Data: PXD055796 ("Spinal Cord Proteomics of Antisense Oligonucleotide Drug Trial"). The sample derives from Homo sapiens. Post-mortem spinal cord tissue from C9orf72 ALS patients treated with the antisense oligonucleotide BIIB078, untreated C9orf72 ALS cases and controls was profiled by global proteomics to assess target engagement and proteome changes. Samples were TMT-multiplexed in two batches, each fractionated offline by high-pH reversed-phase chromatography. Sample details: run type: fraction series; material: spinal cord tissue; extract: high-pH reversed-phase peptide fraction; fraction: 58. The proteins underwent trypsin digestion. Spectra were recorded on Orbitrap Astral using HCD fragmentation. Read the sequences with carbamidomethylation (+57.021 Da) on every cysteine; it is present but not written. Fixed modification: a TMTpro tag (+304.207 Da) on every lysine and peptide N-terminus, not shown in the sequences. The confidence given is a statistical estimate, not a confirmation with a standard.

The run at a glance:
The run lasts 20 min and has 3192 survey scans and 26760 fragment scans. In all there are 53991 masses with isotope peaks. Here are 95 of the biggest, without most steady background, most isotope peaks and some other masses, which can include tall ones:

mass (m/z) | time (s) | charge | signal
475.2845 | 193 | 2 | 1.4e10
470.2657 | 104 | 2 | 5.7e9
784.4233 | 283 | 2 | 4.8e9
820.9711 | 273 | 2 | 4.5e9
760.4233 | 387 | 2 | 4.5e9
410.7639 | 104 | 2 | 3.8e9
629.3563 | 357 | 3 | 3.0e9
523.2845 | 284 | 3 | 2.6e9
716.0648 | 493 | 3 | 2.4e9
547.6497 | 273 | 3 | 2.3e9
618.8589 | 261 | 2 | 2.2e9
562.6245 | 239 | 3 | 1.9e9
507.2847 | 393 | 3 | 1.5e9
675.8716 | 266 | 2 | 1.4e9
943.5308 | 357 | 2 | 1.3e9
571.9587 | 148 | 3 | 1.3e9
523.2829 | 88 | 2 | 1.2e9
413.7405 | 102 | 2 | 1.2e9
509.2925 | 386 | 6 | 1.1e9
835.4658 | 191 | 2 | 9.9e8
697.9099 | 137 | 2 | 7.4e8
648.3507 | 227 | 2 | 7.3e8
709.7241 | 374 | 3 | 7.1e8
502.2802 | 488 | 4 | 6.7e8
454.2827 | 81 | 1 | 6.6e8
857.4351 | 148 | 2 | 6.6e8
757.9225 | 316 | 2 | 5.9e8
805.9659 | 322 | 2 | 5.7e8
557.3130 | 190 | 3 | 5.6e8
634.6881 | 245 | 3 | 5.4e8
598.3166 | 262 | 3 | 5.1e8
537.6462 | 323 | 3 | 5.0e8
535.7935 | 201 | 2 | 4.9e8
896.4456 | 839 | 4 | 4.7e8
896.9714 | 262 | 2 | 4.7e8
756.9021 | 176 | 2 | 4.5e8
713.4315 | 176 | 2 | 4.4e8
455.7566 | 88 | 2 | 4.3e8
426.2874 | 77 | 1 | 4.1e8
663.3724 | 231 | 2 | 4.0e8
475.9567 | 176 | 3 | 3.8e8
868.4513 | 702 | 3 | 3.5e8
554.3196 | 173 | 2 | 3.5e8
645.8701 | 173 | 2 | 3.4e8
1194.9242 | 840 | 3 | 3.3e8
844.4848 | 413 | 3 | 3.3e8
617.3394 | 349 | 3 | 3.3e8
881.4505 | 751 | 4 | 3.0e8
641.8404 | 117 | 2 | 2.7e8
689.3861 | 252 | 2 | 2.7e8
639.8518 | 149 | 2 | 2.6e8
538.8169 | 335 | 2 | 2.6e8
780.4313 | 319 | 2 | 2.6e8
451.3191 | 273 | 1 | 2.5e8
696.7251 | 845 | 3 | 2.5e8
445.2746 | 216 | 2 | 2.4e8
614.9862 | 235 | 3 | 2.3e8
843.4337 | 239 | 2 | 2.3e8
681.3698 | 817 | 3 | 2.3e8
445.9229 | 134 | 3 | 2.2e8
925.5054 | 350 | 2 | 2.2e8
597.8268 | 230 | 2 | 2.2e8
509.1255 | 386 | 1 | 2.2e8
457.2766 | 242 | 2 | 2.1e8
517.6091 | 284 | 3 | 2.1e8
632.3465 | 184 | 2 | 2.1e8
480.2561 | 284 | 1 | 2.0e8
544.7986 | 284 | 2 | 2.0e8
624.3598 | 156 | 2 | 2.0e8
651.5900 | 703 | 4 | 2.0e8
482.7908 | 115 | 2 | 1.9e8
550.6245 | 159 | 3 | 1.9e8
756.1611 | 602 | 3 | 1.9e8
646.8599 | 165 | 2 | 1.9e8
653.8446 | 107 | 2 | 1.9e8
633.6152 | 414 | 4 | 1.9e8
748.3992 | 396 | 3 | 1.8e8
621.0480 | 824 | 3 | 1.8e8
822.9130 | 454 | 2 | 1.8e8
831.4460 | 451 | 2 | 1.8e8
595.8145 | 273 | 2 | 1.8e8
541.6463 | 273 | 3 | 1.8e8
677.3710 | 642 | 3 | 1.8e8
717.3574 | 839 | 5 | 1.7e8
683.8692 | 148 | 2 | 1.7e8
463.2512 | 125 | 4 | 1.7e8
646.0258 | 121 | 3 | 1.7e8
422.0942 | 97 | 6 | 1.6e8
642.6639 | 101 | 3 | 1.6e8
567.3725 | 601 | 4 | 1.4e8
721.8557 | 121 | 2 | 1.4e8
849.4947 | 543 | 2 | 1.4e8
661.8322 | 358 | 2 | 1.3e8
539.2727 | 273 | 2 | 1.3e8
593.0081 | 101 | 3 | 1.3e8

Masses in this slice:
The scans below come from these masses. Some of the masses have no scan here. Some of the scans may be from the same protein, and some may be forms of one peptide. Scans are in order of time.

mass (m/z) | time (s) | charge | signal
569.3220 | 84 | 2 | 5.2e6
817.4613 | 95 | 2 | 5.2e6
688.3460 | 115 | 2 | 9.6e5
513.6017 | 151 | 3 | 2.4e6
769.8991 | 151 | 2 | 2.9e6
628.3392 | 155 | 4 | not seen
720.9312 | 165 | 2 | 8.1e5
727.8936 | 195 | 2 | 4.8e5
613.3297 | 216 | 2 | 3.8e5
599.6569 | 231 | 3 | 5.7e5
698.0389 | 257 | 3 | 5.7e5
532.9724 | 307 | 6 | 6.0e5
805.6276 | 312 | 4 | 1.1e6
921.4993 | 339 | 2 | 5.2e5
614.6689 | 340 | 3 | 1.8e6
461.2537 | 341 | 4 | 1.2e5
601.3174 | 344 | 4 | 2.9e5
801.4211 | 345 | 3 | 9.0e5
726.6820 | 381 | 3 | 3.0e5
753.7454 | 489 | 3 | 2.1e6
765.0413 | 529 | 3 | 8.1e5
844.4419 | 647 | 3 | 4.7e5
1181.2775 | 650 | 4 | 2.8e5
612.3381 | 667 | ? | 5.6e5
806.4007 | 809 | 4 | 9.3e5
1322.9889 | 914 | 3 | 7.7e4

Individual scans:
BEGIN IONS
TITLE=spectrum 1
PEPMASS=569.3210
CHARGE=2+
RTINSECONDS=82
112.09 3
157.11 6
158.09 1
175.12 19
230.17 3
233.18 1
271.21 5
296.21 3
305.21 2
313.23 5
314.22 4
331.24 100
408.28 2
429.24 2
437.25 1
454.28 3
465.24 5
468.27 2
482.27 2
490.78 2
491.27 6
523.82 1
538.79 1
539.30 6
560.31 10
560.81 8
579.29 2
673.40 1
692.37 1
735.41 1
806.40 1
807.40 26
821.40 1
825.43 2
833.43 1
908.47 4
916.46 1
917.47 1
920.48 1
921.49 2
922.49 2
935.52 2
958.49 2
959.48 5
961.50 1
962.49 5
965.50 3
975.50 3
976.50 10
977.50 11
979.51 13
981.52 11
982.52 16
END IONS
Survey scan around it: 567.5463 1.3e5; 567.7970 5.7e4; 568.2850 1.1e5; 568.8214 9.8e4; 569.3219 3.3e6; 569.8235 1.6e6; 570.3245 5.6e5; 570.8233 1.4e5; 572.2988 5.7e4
Annotated peaks: imm(R-NH3) = 112.09; y(1)-H2O = 157.11; y(1)-NH3 = 158.09; y(1) = 175.12; tag ion = 305.21; y(4)-NH3 = 429.24; a(1) = 437.25; b(1) = 465.24; parent-H2O++ = 560.31; parent-NH3++ = 560.81; b(2) = 579.29; y(6) = 673.40; b(3) = 692.37
Proposed peptide: CNLALSR, 95%

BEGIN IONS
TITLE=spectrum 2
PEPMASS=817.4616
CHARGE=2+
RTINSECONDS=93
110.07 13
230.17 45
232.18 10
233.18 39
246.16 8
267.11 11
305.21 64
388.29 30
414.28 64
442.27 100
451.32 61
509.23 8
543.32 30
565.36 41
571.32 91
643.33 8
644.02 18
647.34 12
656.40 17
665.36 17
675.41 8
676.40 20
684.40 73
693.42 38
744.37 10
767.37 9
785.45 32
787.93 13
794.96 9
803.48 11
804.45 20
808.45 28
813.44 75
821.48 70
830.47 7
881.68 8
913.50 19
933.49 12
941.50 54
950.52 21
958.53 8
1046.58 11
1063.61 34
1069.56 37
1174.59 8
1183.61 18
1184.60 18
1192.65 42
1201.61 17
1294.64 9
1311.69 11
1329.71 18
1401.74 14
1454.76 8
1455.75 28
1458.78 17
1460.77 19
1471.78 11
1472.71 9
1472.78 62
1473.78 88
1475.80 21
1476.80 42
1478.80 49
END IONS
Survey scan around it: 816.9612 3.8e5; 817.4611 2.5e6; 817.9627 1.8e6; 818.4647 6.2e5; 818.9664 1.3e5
Annotated peaks: imm(H) = 110.07; y(2) = 246.16; tag ion = 305.21; a(1) = 414.28; b(1) = 442.27; y(5) = 571.32; y(6) = 684.40; y(7) = 785.45; parent-H2O++ = 808.45; b(5) = 950.52; b(6) = 1063.61; b(7) = 1192.65
Proposed peptide: HYMITLEVPAR, 90%

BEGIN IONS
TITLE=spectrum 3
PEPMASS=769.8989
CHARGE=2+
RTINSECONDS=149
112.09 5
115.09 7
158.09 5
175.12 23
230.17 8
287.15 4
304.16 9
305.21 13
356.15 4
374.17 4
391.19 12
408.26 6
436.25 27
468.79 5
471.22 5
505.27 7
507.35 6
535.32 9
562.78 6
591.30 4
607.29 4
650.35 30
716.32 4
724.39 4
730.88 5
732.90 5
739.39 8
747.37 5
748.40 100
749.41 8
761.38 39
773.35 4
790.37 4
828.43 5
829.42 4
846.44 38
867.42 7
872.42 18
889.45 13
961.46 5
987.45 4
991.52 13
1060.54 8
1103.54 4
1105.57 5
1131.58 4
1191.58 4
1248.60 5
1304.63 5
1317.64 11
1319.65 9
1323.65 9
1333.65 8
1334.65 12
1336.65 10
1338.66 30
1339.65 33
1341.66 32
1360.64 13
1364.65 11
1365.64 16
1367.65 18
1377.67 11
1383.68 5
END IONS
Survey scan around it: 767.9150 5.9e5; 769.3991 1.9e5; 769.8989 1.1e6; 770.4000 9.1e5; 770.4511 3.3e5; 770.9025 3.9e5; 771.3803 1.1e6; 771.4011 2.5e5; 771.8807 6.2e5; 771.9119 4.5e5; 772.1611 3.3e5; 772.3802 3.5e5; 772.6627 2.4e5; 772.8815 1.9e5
Annotated peaks: imm(R-NH3) = 112.09; y(1)-NH3 = 158.09; y(1) = 175.12; y(2) = 304.16; tag ion = 305.21; y(3)-NH3 = 374.17; y(3) = 391.19; a(1) = 408.26; b(1) = 436.25; b(2) = 535.32; b(3) = 650.35; b(4) = 749.41; parent-NH3++ = 761.38; y(7)-NH3 = 773.35; y(7) = 790.37; y(8)-NH3 = 872.42; y(8) = 889.45; y(9)-NH3 = 987.45; b(7) = 991.52; y(10) = 1103.54; b(8)-NH3 = 1131.58
Proposed peptide: MVDVGGQR(+0.98)SER, 50%; alternatively MVDVGGQ(+0.98)RSER, 35%
The peaks do not settle the modification site.

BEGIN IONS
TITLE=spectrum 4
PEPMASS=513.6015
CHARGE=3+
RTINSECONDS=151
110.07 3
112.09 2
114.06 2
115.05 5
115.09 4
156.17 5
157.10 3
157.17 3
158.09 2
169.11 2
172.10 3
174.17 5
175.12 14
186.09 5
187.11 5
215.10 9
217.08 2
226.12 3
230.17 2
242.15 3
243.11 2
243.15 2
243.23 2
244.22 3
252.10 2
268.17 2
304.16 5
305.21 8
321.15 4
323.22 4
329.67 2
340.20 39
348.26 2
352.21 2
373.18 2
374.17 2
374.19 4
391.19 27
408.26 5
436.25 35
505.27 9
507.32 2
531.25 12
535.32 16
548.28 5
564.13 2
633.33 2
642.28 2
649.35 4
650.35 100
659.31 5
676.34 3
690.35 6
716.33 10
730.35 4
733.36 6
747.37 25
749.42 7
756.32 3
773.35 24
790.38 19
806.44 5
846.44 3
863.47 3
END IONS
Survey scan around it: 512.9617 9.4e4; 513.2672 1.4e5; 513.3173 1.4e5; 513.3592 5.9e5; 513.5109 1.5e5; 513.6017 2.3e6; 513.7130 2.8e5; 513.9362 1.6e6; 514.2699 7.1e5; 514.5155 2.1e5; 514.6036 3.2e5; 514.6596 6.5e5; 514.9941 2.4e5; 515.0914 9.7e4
Annotated peaks: imm(R-NH3) = 112.09; int. GG = 115.05; int. VG = 157.10; y(1)-NH3 = 158.09; y(1) = 175.12; int. GQ = 186.09; int. VD-CO = 187.11; int. VD = 215.10; int. SE = 217.08; int. GGQ = 243.11; y(2) = 304.16; tag ion = 305.21; y(5)-H2O++ = 329.67; y(3)-H2O = 373.18; y(3)-NH3 = 374.17; y(3) = 391.19; a(1) = 408.26; b(1) = 436.25; a(2) = 507.32; y(4)-NH3 = 531.25; b(2) = 535.32; y(4) = 548.28; b(3) = 650.35; y(5)-NH3 = 659.31; y(5) = 676.34; y(6)-NH3 = 716.33; y(6) = 733.36; b(4) = 749.42; y(7)-NH3 = 773.35; y(7) = 790.38; b(5) = 806.44; b(6) = 863.47
Proposed peptide: MVDVGGQR(+0.98)SER, 90%

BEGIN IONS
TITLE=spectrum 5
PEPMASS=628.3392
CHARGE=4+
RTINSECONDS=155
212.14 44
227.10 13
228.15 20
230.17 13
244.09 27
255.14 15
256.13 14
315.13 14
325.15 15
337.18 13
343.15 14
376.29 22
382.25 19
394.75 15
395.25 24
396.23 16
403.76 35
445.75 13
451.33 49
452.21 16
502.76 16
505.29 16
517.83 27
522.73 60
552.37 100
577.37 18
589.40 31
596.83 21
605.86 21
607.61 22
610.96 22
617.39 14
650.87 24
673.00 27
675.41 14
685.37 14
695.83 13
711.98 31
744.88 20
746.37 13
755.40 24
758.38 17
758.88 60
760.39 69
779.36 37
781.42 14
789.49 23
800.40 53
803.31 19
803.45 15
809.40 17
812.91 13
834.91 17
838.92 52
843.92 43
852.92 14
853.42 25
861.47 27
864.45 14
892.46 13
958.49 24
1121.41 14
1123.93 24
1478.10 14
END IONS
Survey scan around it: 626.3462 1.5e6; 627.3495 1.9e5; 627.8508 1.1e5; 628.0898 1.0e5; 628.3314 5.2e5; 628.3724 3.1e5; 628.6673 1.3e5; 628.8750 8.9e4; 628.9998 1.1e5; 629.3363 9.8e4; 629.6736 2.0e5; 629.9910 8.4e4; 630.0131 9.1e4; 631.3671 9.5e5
Annotated peaks: -
Proposed peptide: not identified

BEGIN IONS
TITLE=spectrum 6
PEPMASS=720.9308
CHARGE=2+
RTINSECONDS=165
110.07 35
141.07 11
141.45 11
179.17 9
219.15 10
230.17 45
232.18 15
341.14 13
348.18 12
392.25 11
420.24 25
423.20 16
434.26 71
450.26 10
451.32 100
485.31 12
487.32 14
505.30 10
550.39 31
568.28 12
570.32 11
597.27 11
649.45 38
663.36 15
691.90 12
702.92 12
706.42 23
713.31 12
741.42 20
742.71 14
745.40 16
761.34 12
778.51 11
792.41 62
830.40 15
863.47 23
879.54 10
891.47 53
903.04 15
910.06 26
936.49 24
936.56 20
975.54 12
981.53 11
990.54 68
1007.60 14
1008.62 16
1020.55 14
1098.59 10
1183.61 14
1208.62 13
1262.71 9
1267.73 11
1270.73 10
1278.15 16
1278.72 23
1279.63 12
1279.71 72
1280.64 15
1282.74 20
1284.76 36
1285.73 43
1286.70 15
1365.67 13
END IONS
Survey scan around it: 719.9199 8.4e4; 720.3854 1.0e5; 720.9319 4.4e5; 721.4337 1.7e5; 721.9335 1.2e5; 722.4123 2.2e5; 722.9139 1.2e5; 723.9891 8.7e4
Annotated peaks: b(1) = 434.26; y(1) = 451.32; b(2) = 505.30; y(2) = 550.39; y(3) = 649.45; b(4) = 663.36; b(5) = 792.41; a(6) = 863.47; y(5) = 879.54; b(6) = 891.47; y(6) = 936.56; b(7) = 990.54; y(7) = 1007.60
Proposed peptide: EAGTEVVK, 99%

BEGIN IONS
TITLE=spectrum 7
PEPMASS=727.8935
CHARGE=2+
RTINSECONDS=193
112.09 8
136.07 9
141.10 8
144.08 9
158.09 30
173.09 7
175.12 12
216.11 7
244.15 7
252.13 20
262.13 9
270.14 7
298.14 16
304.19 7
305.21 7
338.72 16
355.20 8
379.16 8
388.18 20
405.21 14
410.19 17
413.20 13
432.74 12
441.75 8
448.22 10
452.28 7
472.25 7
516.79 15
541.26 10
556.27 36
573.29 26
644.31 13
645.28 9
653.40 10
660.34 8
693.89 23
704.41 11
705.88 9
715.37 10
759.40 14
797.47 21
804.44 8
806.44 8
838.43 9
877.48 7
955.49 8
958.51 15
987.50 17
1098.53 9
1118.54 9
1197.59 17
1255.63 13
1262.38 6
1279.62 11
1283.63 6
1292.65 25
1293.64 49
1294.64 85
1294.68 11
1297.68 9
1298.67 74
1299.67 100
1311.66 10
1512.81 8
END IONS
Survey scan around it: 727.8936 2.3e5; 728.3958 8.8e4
Annotated peaks: imm(R-NH3) = 112.09; imm(Y) = 136.07; y(1)-NH3 = 158.09; y(1) = 175.12; tag ion = 305.21; y(3)-NH3 = 388.18; y(3) = 405.21; y(5)-NH3 = 556.27; y(5) = 573.29; y(6) = 660.34; y(7) = 759.40; y(9) = 987.50
Proposed peptide: YVEVSPATER, 99%

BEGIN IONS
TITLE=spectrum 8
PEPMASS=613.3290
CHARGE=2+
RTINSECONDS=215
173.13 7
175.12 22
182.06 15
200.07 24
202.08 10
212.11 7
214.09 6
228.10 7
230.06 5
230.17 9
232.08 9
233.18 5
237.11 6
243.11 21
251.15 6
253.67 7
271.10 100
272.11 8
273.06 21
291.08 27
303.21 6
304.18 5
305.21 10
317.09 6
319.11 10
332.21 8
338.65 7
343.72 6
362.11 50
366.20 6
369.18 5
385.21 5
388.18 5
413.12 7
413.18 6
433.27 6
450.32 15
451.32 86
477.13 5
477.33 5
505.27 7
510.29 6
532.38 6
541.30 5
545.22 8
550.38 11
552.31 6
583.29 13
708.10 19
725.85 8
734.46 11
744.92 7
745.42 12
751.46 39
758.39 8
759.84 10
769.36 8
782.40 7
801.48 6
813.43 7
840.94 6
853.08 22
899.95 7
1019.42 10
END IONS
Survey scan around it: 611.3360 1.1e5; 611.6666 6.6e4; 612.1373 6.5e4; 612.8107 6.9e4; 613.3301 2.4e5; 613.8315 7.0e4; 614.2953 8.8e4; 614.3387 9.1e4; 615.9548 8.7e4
Annotated peaks: -
Proposed peptide: none found

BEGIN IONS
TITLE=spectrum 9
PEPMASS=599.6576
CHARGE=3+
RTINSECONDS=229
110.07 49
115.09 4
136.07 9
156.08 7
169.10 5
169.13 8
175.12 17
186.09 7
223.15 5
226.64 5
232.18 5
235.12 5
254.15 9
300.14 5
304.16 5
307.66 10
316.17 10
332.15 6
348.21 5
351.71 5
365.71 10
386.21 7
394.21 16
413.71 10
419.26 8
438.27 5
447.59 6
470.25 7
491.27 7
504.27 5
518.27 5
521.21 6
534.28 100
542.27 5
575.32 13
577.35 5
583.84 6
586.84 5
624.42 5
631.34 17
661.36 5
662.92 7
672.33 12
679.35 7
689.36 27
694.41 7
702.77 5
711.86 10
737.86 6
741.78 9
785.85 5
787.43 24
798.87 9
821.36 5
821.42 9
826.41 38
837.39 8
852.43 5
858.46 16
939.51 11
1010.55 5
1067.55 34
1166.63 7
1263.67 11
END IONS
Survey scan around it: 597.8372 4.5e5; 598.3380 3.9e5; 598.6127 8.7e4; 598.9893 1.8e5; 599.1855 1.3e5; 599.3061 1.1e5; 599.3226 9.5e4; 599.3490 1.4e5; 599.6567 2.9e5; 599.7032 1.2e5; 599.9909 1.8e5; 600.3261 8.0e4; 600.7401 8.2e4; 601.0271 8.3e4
Annotated peaks: imm(H) = 110.07; y(1) = 175.12; int. NA = 186.09; int. PVG = 254.15; y(7)++ = 413.71; b(1) = 419.26; int. PVGAI = 438.27; y(8)++ = 470.25; y(4) = 504.27; b(2) = 534.28; y(5) = 575.32; b(3) = 631.34; y(6)-NH3 = 672.33; y(6) = 689.36; b(11)++ = 711.86; b(5) = 787.43; y(7) = 826.41; b(6) = 858.46; y(8) = 939.51; y(9) = 1010.55; y(10) = 1067.55; y(11) = 1166.63; y(12) = 1263.67
Proposed peptide: NDPVGAIHNAESLR, 99%

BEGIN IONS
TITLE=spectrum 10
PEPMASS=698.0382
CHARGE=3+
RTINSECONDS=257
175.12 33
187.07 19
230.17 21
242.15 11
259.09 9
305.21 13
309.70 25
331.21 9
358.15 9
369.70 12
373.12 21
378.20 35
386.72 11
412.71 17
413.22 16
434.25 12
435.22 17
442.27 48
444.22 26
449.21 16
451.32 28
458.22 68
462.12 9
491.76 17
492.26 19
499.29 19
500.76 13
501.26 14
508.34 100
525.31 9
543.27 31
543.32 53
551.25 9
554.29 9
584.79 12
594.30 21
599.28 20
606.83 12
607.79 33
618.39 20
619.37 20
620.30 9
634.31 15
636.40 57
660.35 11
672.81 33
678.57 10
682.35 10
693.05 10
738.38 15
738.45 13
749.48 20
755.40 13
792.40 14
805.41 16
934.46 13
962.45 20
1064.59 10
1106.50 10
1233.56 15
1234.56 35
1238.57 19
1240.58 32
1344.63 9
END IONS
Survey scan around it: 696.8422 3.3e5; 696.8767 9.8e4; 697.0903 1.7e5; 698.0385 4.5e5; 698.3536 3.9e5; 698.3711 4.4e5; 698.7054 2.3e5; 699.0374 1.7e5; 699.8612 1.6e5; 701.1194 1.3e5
Annotated peaks: int. GE = 187.07; int. LQ = 242.15; int. EE = 259.09; tag ion = 305.21; int. PDC = 373.12; b(4)++ = 378.20; b(1) = 442.27; b(5)-H2O++ = 449.21; y(1) = 451.32; b(5)++ = 458.22; y(2) = 508.34; b(2)-H2O = 525.31; b(7)++ = 543.27; b(2) = 543.32; b(8)++ = 607.79; y(3)-H2O = 618.39; y(3)-NH3 = 619.37; y(3) = 636.40; y(9)-H2O++ = 660.35; y(4) = 749.48; b(4) = 755.40; y(7) = 1064.59
Proposed peptide: HTPDCLGEELQGK, 99%

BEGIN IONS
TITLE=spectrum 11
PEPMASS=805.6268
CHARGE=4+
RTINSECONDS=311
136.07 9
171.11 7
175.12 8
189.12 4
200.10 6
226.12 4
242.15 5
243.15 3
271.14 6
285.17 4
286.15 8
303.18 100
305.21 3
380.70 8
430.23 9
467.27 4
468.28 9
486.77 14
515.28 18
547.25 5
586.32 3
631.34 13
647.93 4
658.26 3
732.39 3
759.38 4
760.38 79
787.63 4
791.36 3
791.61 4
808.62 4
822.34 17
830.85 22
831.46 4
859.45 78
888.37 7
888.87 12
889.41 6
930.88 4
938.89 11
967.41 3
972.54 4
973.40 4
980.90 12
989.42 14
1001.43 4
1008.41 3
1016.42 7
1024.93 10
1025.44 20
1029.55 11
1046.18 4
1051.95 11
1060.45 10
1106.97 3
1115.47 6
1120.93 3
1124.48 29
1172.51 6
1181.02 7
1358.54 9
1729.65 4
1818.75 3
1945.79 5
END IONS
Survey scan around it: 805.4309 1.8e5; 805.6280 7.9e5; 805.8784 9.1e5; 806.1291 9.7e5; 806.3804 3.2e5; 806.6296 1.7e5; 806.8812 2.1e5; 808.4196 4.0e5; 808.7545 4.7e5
Annotated peaks: imm(Y) = 136.07; int. LG = 171.11; y(1) = 175.12; int. GAA = 200.10; int. LGA = 242.15; int. GAAA = 271.14; y(2)-H2O = 285.17; y(2)-NH3 = 286.15; y(2) = 303.18; tag ion = 305.21; b(1) = 468.28; y(4) = 547.25; b(2) = 631.34; a(3) = 732.39; b(3) = 760.38; y(13)-NH3++ = 822.34; y(13)++ = 830.85; a(4) = 831.46; b(4) = 859.45; y(14)++ = 888.37; y(14)++ iso1 = 888.87; y(7) = 889.41; y(15)++ = 938.89; b(5) = 972.54; y(16)-NH3++ = 980.90; y(16)++ = 989.42; y(8)-NH3 = 1001.43; y(17)-NH3++ = 1016.42; y(17)++ = 1024.93; y(17)++ iso1 = 1025.44; b(6) = 1029.55; y(18)-NH3++ = 1051.95; y(18)++ = 1060.45; y(20)-H2O++ = 1115.47; y(20)++ = 1124.48; y(21)-NH3++ = 1172.51; y(21)++ = 1181.02
Proposed peptide: YYEVLGAAATTDYNNNHEGREEDQR, 99%

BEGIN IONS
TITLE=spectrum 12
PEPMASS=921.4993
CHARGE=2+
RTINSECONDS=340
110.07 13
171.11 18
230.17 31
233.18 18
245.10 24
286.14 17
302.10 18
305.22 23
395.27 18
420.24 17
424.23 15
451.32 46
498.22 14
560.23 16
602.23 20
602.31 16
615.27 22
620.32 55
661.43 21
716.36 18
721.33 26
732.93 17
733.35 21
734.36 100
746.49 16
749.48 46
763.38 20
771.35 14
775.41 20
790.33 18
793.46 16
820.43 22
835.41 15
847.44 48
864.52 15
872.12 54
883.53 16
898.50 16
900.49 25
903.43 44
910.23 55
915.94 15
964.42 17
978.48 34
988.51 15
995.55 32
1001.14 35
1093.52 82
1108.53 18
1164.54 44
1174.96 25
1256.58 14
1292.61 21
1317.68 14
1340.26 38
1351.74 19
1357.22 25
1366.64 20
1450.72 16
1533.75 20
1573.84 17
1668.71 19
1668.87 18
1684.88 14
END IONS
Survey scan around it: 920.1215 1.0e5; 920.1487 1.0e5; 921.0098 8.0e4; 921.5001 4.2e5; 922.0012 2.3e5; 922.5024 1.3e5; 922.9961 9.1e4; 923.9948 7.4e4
Annotated peaks: y(1) = 451.32; b(3)-H2O = 602.31; b(3) = 620.32; y(3)-NH3 = 661.43; b(4)-H2O = 716.36; b(4) = 734.36; y(4) = 749.48; b(5) = 847.44; y(5) = 864.52; b(6) = 978.48; y(6) = 995.55; b(7) = 1093.52; b(8) = 1164.54; b(9) = 1292.61; y(9) = 1351.74
Proposed peptide: GEENLMDAQVK, 99%

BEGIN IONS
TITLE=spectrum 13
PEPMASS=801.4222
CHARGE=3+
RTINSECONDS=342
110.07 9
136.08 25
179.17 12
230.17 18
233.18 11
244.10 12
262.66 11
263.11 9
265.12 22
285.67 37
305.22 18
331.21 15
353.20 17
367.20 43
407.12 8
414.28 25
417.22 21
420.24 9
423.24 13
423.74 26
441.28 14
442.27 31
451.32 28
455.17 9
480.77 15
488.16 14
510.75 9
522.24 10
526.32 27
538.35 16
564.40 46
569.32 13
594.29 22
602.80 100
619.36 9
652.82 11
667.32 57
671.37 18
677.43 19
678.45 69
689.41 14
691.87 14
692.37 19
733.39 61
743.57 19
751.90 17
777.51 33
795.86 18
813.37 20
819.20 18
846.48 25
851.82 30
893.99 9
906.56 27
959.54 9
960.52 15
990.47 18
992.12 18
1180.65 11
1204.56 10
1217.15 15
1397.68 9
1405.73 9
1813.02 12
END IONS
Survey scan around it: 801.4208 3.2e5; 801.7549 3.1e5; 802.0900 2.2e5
Annotated peaks: imm(H) = 110.07; imm(Y) = 136.08; b(2)++ = 285.67; tag ion = 305.22; y(3)-NH3++ = 331.21; b(3)++ = 367.20; a(1) = 414.28; b(4)++ = 423.74; b(1) = 442.27; y(1) = 451.32; b(5)++ = 480.77; int. NEDE = 488.16; y(6)-H2O++ = 526.32; y(2) = 564.40; b(7)-NH3++ = 594.29; b(7)++ = 602.80; b(8)++ = 667.32; y(3) = 678.45; b(3) = 733.39; y(4) = 777.51; b(10)++ = 813.37; b(4) = 846.48; y(5) = 906.56; b(5) = 960.52; y(7)-H2O = 1180.65
Proposed peptide: HQYINEDEYEVNLK, 99%

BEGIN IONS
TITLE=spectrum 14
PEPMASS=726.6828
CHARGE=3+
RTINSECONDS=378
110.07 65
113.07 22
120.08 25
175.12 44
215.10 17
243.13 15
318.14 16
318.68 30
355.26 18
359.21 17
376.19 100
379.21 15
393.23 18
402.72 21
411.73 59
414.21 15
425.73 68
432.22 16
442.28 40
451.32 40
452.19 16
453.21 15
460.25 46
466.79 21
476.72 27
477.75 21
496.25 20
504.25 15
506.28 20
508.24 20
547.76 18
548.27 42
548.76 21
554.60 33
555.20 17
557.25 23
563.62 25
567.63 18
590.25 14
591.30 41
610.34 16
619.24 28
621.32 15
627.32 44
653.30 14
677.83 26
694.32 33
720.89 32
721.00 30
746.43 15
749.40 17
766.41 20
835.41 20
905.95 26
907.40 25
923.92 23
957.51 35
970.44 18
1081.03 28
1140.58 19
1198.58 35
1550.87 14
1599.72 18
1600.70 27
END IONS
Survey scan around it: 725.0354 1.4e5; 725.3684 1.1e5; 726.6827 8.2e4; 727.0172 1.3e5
Annotated peaks: imm(H) = 110.07; imm(F) = 120.08; y(1) = 175.12; b(3)++ = 318.68; b(4)++ = 376.19; y(3)-H2O = 414.21; b(5)++ = 425.73; y(3) = 432.22; b(1) = 442.28; y(7)-NH3++ = 476.72; int. DLQF = 504.25; b(7)++ = 548.76; y(5) = 694.32; parent-NH3+++ = 721.00; y(13) = 1599.72
Proposed peptide: HHGDVMDLQFFDQER, 99%

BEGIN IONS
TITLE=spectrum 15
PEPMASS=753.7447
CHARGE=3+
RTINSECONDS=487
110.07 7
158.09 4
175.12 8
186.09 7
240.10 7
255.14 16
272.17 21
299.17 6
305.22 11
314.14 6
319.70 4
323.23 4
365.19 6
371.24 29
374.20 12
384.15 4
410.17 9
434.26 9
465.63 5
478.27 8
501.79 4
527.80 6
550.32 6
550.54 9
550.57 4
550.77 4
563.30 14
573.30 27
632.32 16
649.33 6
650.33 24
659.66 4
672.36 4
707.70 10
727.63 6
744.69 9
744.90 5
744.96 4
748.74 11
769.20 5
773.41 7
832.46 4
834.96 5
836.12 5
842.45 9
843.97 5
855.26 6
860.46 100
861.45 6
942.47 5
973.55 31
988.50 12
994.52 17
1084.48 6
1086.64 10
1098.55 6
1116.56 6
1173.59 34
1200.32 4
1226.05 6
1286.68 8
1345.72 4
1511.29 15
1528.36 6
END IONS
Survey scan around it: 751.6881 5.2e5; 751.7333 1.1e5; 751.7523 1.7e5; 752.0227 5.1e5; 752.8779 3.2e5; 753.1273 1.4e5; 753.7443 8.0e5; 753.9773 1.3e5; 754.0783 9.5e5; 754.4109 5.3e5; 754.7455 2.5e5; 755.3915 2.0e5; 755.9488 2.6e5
Annotated peaks: y(1)-NH3 = 158.09; y(1) = 175.12; int. GQ = 186.09; y(2)-NH3 = 255.14; y(2) = 272.17; int. IGQ = 299.17; int. GQQ = 314.14; y(3) = 371.24; b(1) = 434.26; b(2) = 563.30; y(5) = 573.30; b(3)-H2O = 632.32; b(3) = 650.33; y(6) = 672.36; y(7) = 773.41; b(5)-H2O = 842.45; b(5) = 860.46; b(6) = 973.55; y(9) = 988.50; b(7) = 1086.64; y(10)-H2O = 1098.55; y(10) = 1116.56; y(11) = 1173.59; y(12) = 1286.68
Proposed peptide: EESPLLIGQQSTVSDVPR, 99%

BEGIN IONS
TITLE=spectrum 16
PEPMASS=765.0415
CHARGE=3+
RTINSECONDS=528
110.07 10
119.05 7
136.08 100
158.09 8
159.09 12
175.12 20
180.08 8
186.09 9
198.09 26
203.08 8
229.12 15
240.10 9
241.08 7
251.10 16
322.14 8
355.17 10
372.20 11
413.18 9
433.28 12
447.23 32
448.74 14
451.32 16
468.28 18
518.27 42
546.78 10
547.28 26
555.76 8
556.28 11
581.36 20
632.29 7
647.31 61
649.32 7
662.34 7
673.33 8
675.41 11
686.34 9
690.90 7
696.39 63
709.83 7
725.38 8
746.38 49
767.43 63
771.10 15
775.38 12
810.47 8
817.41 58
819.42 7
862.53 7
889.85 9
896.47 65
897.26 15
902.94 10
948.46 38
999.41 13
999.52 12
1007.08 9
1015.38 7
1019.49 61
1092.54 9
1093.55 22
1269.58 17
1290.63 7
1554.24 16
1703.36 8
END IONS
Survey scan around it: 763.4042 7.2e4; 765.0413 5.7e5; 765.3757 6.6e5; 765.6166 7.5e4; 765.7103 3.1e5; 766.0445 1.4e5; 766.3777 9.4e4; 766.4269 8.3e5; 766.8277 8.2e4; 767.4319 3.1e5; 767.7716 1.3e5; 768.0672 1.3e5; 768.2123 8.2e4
Annotated peaks: imm(Y) = 136.08; y(1)-NH3 = 158.09; y(1) = 175.12; int. GQ = 186.09; int. AM = 203.08; int. LD = 229.12; int. SY = 251.10; int. SYA = 322.14; y(3)-H2O = 372.20; y(4) = 447.23; b(1) = 468.28; y(5) = 518.27; b(2) = 581.36; y(6) = 647.31; b(3) = 696.39; y(7) = 746.38; b(4) = 767.43; y(8) = 817.41; b(5) = 896.47; y(9) = 948.46; y(10) = 1019.49; b(7)-H2O = 1093.55; y(12) = 1269.58
Proposed peptide: YLDAEQSYAMAVEAGQSR, 99%

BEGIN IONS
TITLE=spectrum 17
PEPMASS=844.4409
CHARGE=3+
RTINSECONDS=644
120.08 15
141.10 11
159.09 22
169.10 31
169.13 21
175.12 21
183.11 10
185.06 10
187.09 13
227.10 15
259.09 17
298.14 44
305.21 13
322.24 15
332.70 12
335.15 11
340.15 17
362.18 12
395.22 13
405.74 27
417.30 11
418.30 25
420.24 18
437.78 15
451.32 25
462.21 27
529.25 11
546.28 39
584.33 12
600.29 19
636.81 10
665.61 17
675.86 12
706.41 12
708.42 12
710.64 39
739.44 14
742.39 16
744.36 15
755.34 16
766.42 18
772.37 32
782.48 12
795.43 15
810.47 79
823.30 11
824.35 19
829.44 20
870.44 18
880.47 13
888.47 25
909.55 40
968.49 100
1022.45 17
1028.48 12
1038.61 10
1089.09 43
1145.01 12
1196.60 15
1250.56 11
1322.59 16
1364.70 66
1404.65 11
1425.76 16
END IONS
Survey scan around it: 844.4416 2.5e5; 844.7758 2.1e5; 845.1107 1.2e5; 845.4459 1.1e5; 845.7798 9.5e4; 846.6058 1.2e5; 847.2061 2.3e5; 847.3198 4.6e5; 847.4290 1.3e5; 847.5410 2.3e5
Annotated peaks: imm(W) = 159.09; y(1) = 175.12; int. EPA = 298.14; tag ion = 305.21; b(1) = 418.30; y(4)-NH3 = 529.25; y(4) = 546.28; b(4) = 739.44; y(6)-NH3 = 755.34; y(6) = 772.37; b(5) = 810.47; b(6) = 909.55; y(8) = 968.49; y(10) = 1196.60; y(12) = 1364.70
Proposed peptide: IYTGAVEEPAEVPVPEQGWR, 99%

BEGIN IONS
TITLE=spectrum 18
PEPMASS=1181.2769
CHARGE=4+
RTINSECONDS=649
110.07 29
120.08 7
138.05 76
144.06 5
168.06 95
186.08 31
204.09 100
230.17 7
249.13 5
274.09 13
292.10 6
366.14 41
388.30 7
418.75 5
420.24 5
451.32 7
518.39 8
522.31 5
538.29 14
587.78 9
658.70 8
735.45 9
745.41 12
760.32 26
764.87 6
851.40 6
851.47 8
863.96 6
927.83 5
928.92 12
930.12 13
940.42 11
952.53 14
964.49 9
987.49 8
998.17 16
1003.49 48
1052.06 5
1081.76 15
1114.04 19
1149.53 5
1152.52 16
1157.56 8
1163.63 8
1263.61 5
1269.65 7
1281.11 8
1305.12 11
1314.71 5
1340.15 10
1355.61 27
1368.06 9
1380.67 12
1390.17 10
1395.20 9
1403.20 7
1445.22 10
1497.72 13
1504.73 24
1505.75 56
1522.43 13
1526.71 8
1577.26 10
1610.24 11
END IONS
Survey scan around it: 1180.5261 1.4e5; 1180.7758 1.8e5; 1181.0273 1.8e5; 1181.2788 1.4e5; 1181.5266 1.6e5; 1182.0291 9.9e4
Annotated peaks: imm(H) = 110.07; imm(F) = 120.08; oxonium HexNAc fragment = 138.05; oxonium HexNAc fragment = 144.06; oxonium HexNAc-2H2O = 168.06; oxonium HexNAc-H2O = 186.08; oxonium HexNAc = 204.09; oxonium HexHexNAc = 366.14; y(4)++ = 418.75; b(1) = 420.24; y(1) = 451.32; y(3) = 735.45; Y1+++ = 1003.49; b(8) = 1263.61; Y0++ = 1403.20; Y1++ = 1504.73
Proposed peptide: DQCIVDDITYNVNDTFHK with an N-glycan of about 1915 Da, composition not settled, taking the precursor as the M+2 isotope peak, 90%

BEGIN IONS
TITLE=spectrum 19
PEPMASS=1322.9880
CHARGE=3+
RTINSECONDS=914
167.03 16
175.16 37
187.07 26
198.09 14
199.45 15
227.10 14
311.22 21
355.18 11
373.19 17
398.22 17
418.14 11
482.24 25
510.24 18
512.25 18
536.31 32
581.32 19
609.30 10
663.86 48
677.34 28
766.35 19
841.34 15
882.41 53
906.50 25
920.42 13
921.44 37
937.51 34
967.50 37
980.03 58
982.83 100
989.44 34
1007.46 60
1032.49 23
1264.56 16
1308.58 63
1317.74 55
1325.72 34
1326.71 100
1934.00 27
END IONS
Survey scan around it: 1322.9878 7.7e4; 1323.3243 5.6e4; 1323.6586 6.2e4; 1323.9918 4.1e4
Annotated peaks: int. PWA = 355.18; y(3)-NH3 = 373.19; int. PPEWV = 609.30; b(3) = 677.34; b(6) = 920.42; y(16)++ = 967.50; b(7)-H2O = 989.44; b(7) = 1007.46; b(10) = 1308.58; y(11) = 1325.72; y(16) = 1934.00
Proposed peptide: DEQDGASAETEPWAAAVPPEWVPIIQQDIQSQR with an M+1 precursor, 60%

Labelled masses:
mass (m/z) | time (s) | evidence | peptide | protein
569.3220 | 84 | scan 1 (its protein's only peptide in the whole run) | CNLALSR | GAS1 (rests on one peptide)
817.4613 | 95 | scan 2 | HYMITLEVPAR | BCS1L
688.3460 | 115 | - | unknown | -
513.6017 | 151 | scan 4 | MVDVGGQR(+0.98)SER | GNA13 (or a close relative)
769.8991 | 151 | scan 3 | MVDVGGQR(+0.98)SER (site uncertain) | GNA13 (or a close relative)
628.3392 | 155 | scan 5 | unknown | -
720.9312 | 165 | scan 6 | EAGTEVVK | MDH2
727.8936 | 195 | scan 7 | YVEVSPATER | RBM12
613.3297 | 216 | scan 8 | unknown | -
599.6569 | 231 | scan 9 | NDPVGAIHNAESLR | BCS1L
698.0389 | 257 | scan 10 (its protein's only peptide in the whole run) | HTPDCLGEELQGK | AKAP6 (rests on one peptide)
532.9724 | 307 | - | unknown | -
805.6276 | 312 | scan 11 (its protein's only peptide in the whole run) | YYEVLGAAATTDYNNNHEGREEDQR | BAG6 (rests on one peptide)
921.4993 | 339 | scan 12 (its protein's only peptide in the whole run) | GEENLMDAQVK | CCT8 (rests on one peptide)
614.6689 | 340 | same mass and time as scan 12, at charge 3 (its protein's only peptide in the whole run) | GEENLMDAQVK | CCT8 (rests on one peptide)
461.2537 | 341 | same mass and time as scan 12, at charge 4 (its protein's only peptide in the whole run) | GEENLMDAQVK | CCT8 (rests on one peptide)
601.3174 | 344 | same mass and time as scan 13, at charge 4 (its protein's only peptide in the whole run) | HQYINEDEYEVNLK | USP7 (rests on one peptide)
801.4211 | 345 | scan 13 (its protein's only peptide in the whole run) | HQYINEDEYEVNLK | USP7 (rests on one peptide)
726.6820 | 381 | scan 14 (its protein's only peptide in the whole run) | HHGDVMDLQFFDQER | NUP43 (rests on one peptide)
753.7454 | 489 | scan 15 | EESPLLIGQQSTVSDVPR | FN1
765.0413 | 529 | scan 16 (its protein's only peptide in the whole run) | YLDAEQSYAMAVEAGQSR | RMC1 (rests on one peptide)
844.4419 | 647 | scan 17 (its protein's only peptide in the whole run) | IYTGAVEEPAEVPVPEQGWR | ACSF3 (rests on one peptide)
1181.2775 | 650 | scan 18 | DQCIVDDITYNVNDTFHK carrying about 1915 Da of N-glycan of unsettled composition, taking the precursor as the M+2 isotope peak | FN1
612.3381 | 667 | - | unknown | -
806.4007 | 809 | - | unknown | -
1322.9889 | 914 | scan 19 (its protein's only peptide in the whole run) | DEQDGASAETEPWAAAVPPEWVPIIQQDIQSQR with an M+1 precursor (uncertain) | BAG6, if the peptide is right (rests on one peptide)

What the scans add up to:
- Scans 2 and 9: 2 peptides of Mitochondrial chaperone BCS1 (BCS1L, Q9Y276). These scans cover residues 46-56 and 405-418 of its 419 residues.
- Scans 15 and 18: 2 peptides of Fibronectin (FN1, P02751). These scans cover residues 516-533 and 1526-1543 of its 2477 residues.